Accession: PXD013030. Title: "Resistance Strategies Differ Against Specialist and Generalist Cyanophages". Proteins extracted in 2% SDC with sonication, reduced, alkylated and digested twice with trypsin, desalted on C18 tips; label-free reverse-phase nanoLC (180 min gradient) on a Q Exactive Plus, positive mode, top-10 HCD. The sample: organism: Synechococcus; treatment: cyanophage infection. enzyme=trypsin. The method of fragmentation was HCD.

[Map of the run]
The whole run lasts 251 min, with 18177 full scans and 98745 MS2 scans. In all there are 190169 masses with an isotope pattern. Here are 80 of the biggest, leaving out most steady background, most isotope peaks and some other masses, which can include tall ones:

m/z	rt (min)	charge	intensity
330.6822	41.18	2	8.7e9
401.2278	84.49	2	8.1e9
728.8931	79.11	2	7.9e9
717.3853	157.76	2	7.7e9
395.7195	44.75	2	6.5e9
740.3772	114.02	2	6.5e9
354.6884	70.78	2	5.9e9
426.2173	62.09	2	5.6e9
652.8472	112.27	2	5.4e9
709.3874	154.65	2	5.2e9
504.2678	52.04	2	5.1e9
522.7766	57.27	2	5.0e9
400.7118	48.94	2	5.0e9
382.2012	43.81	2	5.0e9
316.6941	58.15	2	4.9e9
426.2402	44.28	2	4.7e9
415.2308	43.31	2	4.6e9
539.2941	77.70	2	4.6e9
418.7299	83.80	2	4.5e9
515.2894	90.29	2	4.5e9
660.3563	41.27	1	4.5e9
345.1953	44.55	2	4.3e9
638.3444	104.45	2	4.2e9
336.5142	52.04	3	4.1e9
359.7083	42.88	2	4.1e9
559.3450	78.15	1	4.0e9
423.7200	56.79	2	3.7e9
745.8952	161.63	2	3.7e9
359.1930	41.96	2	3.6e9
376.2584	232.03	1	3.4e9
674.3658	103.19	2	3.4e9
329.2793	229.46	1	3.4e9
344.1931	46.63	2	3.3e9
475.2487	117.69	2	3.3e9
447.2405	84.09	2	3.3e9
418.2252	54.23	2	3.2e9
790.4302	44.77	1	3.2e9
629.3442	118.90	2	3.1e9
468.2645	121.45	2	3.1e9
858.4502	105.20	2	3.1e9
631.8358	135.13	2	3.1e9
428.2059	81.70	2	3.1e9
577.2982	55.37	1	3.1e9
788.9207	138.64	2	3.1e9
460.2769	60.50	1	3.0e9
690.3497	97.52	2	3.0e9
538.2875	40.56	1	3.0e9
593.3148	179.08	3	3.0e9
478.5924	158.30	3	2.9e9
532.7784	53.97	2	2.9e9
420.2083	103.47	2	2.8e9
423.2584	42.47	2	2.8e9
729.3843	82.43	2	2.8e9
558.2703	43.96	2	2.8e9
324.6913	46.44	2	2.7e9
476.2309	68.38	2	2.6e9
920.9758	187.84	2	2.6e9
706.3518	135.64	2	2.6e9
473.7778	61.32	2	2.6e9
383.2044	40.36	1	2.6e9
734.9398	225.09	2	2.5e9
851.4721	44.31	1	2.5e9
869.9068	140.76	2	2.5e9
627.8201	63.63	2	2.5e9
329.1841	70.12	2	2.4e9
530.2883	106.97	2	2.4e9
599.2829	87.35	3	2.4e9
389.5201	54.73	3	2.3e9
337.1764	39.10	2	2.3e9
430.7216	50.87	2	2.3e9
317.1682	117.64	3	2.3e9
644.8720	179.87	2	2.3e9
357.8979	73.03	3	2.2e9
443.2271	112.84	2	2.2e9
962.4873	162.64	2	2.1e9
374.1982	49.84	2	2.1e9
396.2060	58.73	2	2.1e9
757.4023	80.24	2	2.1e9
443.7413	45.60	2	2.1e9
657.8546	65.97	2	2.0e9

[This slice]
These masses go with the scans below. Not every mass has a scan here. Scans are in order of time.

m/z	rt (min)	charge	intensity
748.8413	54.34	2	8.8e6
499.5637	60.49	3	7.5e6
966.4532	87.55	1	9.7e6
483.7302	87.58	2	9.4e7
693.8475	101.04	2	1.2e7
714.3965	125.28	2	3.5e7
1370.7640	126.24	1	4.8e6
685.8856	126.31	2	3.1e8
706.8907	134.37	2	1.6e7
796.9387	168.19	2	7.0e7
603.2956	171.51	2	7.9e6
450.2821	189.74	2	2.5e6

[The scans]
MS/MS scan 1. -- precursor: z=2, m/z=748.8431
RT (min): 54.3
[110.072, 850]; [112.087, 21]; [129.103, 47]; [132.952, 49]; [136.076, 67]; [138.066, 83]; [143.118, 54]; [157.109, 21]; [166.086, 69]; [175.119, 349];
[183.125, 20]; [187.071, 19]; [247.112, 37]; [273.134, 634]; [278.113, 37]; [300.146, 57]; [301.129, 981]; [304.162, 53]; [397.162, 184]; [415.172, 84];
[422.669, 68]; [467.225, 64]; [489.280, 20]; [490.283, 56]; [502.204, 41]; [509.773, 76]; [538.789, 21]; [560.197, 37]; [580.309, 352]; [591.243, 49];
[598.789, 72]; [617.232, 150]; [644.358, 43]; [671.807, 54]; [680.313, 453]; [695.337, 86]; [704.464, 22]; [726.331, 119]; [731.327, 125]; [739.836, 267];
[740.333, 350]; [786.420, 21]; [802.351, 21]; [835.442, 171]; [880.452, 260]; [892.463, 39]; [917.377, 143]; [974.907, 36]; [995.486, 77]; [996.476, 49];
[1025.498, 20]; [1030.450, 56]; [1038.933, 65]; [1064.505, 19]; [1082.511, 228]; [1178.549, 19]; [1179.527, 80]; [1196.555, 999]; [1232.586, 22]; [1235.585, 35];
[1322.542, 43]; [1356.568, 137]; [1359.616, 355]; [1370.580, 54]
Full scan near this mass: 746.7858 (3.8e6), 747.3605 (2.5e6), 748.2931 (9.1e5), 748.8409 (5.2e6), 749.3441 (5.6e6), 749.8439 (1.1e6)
Shortlist:
1. HYNSDK[Carbamidomethyl]DLYER: moderate, 75%
2. other: very low, 25%
Interpreted peaks: 110.07: Imm-H | 112.09: Imm-R-NH3 | 136.08: Imm-Y | 157.11: y(1)-H2O | 175.12: y(1) | 273.13: a(2) | 278.11: int(YN) | 301.13: b(2) | 304.16: y(2) | 397.16: b(3)-H2O | 415.17: b(3) | 467.23: y(3) | 502.20: b(4) | 580.31: y(4) | 617.23: b(5) | 680.31: y(10) 2+ | 695.34: y(5) | 739.84: prec-H2O 2+ | 740.33: prec-NH3 2+ | 802.35: b(6) | 880.45: y(6) | 917.38: b(7) | 995.49: y(7) | 1030.45: b(8) | 1064.51: y(8)-H2O | 1082.51: y(8) | 1178.55: y(9)-H2O | 1179.53: y(9)-NH3 | 1196.56: y(9) | 1359.62: y(10)

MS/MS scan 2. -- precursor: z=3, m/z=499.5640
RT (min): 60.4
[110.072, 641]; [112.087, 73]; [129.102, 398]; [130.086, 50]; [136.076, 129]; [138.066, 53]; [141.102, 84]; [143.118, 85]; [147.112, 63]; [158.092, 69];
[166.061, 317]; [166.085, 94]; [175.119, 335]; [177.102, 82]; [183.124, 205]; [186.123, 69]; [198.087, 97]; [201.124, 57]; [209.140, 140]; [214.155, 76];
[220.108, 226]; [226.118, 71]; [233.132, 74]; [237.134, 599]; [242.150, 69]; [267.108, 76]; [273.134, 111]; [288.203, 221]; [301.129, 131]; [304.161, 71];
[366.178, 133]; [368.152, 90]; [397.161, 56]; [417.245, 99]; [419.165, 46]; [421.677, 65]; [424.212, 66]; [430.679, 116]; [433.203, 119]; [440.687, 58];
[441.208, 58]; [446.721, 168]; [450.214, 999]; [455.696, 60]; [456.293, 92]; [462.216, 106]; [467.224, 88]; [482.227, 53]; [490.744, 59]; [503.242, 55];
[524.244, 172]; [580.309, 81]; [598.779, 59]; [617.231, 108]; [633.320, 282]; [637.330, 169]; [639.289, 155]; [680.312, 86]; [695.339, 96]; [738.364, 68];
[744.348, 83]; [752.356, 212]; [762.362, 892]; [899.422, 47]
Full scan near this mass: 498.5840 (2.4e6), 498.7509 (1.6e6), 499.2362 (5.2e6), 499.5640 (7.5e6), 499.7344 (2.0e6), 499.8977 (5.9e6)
Shortlist:
1. HYNSDKDLYE[Carbamidomethyl]R: low, 40%
2. HYNSDKD[Carbamidomethyl]LYER: very low, 15%
3. other: low, 45%
These differ only in where the modification sits.
Interpreted peaks for the leading candidate: 110.07: Imm-H | 112.09: Imm-R-NH3 | 136.08: Imm-Y | 158.09: y(1)-NH3 | 175.12: y(1) | 273.13: a(2) | 301.13: b(2) | 397.16: b(3)-H2O | 421.68: b(7)-H2O 2+ | 430.68: b(7) 2+ | 524.24: y(3) | 598.78: y(9) 2+ | 617.23: b(5) | 637.33: y(4) | 680.31: y(10) 2+ | 752.36: y(5)

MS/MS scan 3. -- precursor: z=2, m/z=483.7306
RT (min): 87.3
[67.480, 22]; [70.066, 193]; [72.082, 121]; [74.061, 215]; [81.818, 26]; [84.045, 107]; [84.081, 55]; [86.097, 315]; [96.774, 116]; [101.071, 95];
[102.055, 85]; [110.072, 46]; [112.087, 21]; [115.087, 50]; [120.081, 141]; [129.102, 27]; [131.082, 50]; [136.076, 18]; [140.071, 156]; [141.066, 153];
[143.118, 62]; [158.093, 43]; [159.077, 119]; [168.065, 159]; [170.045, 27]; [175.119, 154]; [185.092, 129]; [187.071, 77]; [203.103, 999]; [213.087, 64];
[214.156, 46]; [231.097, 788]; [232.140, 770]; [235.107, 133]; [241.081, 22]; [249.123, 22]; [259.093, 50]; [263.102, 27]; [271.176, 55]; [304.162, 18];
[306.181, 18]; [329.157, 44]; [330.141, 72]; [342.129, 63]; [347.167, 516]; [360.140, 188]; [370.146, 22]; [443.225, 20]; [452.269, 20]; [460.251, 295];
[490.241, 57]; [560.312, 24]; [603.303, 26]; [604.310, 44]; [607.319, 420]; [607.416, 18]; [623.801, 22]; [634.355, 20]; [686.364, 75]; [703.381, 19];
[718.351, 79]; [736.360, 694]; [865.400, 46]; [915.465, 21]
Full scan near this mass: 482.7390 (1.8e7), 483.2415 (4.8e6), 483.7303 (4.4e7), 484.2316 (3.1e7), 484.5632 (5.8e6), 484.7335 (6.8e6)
Shortlist:
1. TEEFLN[Deamidated]GR: very high, 99%
Interpreted peaks: 74.06: a(1) | 84.05: Imm-E-H2O | 86.10: Imm-L/I | 102.06: Imm-E | 112.09: Imm-R-NH3 | 120.08: Imm-F | 158.09: y(1)-NH3 | 175.12: y(1) | 203.10: a(2) | 213.09: b(2)-H2O | 231.10: b(2) | 232.14: y(2) | 241.08: int(EE-H2O) | 259.09: int(EE) | 304.16: y(5) 2+ | 329.16: y(3)-H2O | 330.14: y(3)-NH3 | 342.13: b(3)-H2O | 347.17: y(3) | 360.14: b(3) | 443.23: y(4)-NH3 | 460.25: y(4) | 607.32: y(5) | 718.35: y(6)-H2O | 736.36: y(6) | 865.40: y(7)

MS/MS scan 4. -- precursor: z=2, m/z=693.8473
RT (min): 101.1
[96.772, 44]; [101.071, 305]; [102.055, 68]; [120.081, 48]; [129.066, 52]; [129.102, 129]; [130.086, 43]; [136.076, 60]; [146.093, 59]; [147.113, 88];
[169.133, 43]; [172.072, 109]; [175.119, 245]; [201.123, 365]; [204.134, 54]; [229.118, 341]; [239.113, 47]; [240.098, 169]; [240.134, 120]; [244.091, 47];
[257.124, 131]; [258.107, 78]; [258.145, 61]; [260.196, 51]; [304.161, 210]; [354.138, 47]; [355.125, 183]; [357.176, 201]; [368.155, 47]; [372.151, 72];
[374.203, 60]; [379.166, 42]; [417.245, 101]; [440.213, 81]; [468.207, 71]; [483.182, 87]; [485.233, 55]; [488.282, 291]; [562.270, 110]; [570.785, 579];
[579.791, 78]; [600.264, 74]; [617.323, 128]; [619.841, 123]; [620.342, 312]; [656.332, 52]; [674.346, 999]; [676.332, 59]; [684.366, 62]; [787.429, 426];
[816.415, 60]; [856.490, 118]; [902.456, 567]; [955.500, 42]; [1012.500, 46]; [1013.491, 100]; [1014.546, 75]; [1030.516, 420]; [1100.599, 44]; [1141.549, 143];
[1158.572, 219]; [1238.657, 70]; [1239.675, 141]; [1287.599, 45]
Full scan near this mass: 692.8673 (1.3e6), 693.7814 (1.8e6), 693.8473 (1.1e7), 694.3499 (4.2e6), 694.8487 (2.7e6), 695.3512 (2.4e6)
Shortlist:
1. VEQQDLGEAIER: very high, 99%
Interpreted peaks: 101.07: Imm-Q | 102.06: Imm-E | 175.12: y(1) | 201.12: a(2) | 229.12: b(2) | 240.10: int(EQ-H2O) | 244.09: int(QD) | 257.12: int(QQ) | 258.11: int(EQ) | 304.16: y(2) | 357.18: b(3) | 372.15: int(QQD) | 417.25: y(3) | 468.21: b(4)-NH3 | 485.23: b(4) | 488.28: y(4) | 570.79: y(10)-H2O 2+ | 579.79: y(10) 2+ | 600.26: b(5) | 617.32: y(5) | 656.33: y(6)-H2O | 674.35: y(6) | 787.43: y(7) | 902.46: y(8) | 1012.50: y(9)-H2O | 1013.49: y(9)-NH3 | 1030.52: y(9) | 1141.55: y(10)-NH3 | 1158.57: y(10)

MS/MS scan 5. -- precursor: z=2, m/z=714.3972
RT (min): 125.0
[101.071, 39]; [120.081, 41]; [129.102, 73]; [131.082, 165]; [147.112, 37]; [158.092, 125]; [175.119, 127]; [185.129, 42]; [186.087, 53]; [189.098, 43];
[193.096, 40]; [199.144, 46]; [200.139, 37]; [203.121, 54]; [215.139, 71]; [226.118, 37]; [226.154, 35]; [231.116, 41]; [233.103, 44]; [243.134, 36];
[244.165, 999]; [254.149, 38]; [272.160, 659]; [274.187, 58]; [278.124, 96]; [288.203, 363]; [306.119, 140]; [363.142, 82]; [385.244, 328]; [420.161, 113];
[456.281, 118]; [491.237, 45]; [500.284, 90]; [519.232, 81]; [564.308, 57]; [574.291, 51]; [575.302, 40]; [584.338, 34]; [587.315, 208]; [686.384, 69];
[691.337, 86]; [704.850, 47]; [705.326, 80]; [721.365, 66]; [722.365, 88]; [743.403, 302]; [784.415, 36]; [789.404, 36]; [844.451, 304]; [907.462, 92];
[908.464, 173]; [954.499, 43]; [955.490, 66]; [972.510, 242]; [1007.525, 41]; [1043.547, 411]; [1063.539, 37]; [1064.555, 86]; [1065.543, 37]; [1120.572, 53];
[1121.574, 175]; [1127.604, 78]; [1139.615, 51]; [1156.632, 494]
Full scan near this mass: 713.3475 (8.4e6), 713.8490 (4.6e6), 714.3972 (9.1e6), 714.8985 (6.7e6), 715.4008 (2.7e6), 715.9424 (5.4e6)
Shortlist:
1. [Carbamidomethyl]-TILAQTGVSPDIR: low, 55%
2. other: low, 45%
Interpreted peaks: 101.07: Imm-Q | 131.08: a(1) | 158.09: y(1)-NH3 | 175.12: y(1) | 185.13: int(LA) | 244.17: a(2) | 254.15: b(2)-H2O | 272.16: b(2) | 288.20: y(2) | 385.24: b(3) | 456.28: b(4) | 500.28: y(4) | 584.34: b(5) | 587.32: y(5) | 686.38: y(6) | 743.40: y(7) | 844.45: y(8) | 954.50: y(9)-H2O | 955.49: y(9)-NH3 | 972.51: y(9) | 1043.55: y(10) | 1156.63: y(11)

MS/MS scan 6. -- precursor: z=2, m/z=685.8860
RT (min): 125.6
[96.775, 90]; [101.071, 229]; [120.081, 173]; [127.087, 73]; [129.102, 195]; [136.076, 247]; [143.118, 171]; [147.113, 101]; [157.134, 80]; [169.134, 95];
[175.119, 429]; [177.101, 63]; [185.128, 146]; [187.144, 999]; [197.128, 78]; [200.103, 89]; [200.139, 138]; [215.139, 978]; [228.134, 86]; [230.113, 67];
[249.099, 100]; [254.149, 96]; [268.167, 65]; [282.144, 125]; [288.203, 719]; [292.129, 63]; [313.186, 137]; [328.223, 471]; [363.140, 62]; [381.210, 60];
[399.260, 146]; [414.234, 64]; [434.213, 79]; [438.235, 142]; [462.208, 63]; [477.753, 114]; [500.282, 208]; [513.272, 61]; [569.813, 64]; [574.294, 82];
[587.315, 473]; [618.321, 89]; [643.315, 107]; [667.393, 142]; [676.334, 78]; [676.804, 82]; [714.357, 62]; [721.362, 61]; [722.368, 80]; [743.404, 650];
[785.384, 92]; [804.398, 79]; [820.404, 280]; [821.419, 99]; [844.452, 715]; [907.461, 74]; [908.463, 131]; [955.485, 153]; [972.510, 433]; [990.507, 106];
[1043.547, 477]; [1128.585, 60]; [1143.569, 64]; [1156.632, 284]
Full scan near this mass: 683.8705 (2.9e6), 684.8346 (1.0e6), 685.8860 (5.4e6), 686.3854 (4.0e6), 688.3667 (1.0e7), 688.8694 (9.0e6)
Shortlist:
1. TILAQTGVSPDIR: very high, 99%
Interpreted peaks: 101.07: Imm-Q | 157.13: int(LA-CO) | 175.12: y(1) | 185.13: int(LA) | 187.14: a(2) | 197.13: b(2)-H2O | 200.10: int(AQ) | 215.14: b(2) | 230.11: int(QT) | 288.20: y(2) | 313.19: int(LAQ) | 328.22: b(3) | 399.26: b(4) | 414.23: int(LAQT) | 477.75: y(9)-H2O 2+ | 500.28: y(4) | 513.27: y(10)-H2O 2+ | 569.81: y(11)-H2O 2+ | 587.32: y(5) | 743.40: y(7) | 844.45: y(8) | 955.49: y(9)-NH3 | 972.51: y(9) | 1043.55: y(10) | 1156.63: y(11)

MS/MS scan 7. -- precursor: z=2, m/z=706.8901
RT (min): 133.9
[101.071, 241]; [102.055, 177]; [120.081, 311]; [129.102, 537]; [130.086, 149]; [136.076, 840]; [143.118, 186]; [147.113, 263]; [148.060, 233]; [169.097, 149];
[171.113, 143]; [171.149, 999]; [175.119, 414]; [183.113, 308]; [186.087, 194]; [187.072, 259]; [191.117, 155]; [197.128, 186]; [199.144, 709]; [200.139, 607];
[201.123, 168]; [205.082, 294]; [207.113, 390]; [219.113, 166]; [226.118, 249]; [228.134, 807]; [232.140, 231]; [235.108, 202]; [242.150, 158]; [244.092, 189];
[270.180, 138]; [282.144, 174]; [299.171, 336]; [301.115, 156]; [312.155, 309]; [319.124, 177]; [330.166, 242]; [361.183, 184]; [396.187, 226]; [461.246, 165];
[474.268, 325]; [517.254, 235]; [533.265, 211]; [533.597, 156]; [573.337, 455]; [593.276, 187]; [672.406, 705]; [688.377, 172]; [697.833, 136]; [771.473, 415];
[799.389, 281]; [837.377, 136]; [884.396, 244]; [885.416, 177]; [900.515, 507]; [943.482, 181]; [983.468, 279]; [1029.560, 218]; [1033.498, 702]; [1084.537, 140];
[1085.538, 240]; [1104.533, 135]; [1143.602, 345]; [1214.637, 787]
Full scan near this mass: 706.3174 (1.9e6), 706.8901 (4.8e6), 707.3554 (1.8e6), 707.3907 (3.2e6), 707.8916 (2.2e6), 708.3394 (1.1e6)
Shortlist:
1. VVANEEVVVLEGR: very high, 99%
Interpreted peaks: 102.06: Imm-E | 171.15: a(2) | 175.12: y(1) | 199.14: b(2) | 232.14: y(2) | 270.18: b(3) | 361.18: y(3) | 474.27: y(4) | 573.34: y(5) | 672.41: y(6) | 771.47: y(7) | 900.52: y(8) | 1029.56: y(9) | 1143.60: y(10) | 1214.64: y(11)

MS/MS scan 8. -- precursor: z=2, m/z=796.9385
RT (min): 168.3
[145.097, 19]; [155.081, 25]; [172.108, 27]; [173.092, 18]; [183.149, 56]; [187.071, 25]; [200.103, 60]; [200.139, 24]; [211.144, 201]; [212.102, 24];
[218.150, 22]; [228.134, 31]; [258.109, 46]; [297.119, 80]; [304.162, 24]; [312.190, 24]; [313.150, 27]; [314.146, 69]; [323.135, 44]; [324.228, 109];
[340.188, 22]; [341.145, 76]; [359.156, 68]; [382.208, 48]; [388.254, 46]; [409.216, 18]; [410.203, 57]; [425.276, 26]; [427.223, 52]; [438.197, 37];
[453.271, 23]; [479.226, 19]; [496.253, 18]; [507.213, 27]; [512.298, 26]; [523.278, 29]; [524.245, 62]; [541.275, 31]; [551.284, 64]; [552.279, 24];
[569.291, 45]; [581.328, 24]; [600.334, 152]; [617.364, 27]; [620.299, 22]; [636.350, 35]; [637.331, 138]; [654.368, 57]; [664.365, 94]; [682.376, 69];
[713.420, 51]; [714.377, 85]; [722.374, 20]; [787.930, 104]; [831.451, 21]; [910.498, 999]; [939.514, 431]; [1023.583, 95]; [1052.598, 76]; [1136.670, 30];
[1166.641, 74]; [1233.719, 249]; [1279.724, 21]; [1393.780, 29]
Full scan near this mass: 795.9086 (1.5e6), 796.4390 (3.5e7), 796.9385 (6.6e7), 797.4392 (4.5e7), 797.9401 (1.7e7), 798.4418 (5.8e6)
Shortlist:
1. QANLNLPELPDGIAK: very high, 99%
Interpreted peaks: 172.11: a(2) | 200.10: b(2) | 200.14: y(2)-H2O | 218.15: y(2) | 297.12: b(3)-NH3 | 314.15: b(3) | 340.19: int(LPE) | 388.25: y(4) | 409.22: b(4)-H2O | 410.20: b(4)-NH3 | 453.27: int(LPEL) | 524.25: b(5)-NH3 | 541.28: b(5) | 600.33: y(6) | 636.35: b(6)-H2O | 637.33: b(6)-NH3 | 713.42: y(7) | 787.93: prec-H2O 2+ | 939.51: y(9) | 1052.60: y(10) | 1166.64: y(11) | 1279.72: y(12)
Probably mixed in: EGATPLIPVPAIEER/2 at m/z 796.44, with 187.07: b(2) | 258.11: b(3) | 304.16: y(2) | 359.16: b(4) | 569.29: b(6) | 682.38: b(7) | 714.38: y(6) | 910.50: y(8) | 1023.58: y(9) | 1136.67: y(10) | 1233.72: y(11)

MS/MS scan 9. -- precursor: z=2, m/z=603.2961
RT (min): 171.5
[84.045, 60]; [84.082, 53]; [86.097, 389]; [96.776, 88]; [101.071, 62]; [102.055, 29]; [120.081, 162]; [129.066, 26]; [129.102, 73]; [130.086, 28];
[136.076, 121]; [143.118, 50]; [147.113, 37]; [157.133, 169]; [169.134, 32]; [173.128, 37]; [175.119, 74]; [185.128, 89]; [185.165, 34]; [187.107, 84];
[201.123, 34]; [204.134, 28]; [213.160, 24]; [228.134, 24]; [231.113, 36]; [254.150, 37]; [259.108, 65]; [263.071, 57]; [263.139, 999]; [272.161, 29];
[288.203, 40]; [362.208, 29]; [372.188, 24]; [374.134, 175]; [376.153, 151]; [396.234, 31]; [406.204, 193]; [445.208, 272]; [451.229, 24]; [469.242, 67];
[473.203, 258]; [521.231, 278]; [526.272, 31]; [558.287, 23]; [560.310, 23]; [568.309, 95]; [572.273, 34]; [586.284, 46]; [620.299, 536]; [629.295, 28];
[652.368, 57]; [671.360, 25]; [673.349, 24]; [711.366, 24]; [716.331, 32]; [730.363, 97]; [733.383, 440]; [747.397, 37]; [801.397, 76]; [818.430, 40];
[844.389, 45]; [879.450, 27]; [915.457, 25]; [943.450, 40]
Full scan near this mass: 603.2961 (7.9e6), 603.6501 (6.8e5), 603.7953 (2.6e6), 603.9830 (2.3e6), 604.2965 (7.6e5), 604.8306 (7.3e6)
Shortlist:
1. [Gln->pyro-Glu]-QFDVIVDSSGR: very high, 99%
Interpreted peaks: 84.05: a(1) | 86.10: Imm-L/I | 101.07: Imm-Q | 120.08: Imm-F | 175.12: y(1) | 185.17: int(VI-CO) | 213.16: int(VI) | 231.11: a(2) | 259.11: b(2) | 374.13: b(3) | 406.20: y(4) | 445.21: a(4) | 473.20: b(4) | 521.23: y(5) | 586.28: b(5) | 620.30: y(6) | 733.38: y(7)

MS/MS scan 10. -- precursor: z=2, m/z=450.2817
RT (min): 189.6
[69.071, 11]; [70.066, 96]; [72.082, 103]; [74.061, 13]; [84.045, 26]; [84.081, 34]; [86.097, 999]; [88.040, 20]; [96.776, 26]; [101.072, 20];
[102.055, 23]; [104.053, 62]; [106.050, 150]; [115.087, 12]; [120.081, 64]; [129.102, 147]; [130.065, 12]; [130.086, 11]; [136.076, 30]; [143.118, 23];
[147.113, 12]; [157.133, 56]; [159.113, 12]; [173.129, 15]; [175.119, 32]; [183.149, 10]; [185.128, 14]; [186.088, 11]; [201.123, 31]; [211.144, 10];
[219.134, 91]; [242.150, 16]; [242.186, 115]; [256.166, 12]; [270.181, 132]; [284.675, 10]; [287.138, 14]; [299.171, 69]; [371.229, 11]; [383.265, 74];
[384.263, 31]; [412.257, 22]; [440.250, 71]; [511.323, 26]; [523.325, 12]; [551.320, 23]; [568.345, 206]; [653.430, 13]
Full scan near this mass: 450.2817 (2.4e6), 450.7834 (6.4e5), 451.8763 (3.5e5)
Shortlist:
1. [Carbamidomethyl]-VLLQGLLS: moderate, 70%
2. other: very low, 30%
Interpreted peaks: 72.08: Imm-V | 84.05: Imm-Q-NH3 | 86.10: Imm-L/I | 88.04: y(1)-H2O | 101.07: Imm-Q | 106.05: y(1) | 129.10: a(1) | 186.09: int(QG) | 201.12: y(2)-H2O | 219.13: y(2) | 242.15: int(LQ) | 242.19: a(2) | 270.18: b(2) | 299.17: int(LQG) | 371.23: y(4)-H2O | 383.27: b(3) | 412.26: int(LLQG) | 511.32: b(4) | 551.32: b(5)-NH3 | 568.35: b(5)

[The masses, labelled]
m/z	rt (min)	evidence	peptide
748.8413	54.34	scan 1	HYNSDK[Carbamidomethyl]DLYER (uncertain)
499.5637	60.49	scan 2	HYNSDKDLYE[Carbamidomethyl]R (only a guess)
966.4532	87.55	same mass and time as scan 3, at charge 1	TEEFLN[Deamidated]GR
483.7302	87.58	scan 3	TEEFLN[Deamidated]GR
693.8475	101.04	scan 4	VEQQDLGEAIER
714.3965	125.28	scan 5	[Carbamidomethyl]-TILAQTGVSPDIR (uncertain)
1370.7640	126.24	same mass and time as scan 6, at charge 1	TILAQTGVSPDIR
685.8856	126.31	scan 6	TILAQTGVSPDIR
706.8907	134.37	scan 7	VVANEEVVVLEGR
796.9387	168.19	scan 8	QANLNLPELPDGIAK
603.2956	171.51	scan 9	[Gln->pyro-Glu]-QFDVIVDSSGR
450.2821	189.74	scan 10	[Carbamidomethyl]-VLLQGLLS (uncertain)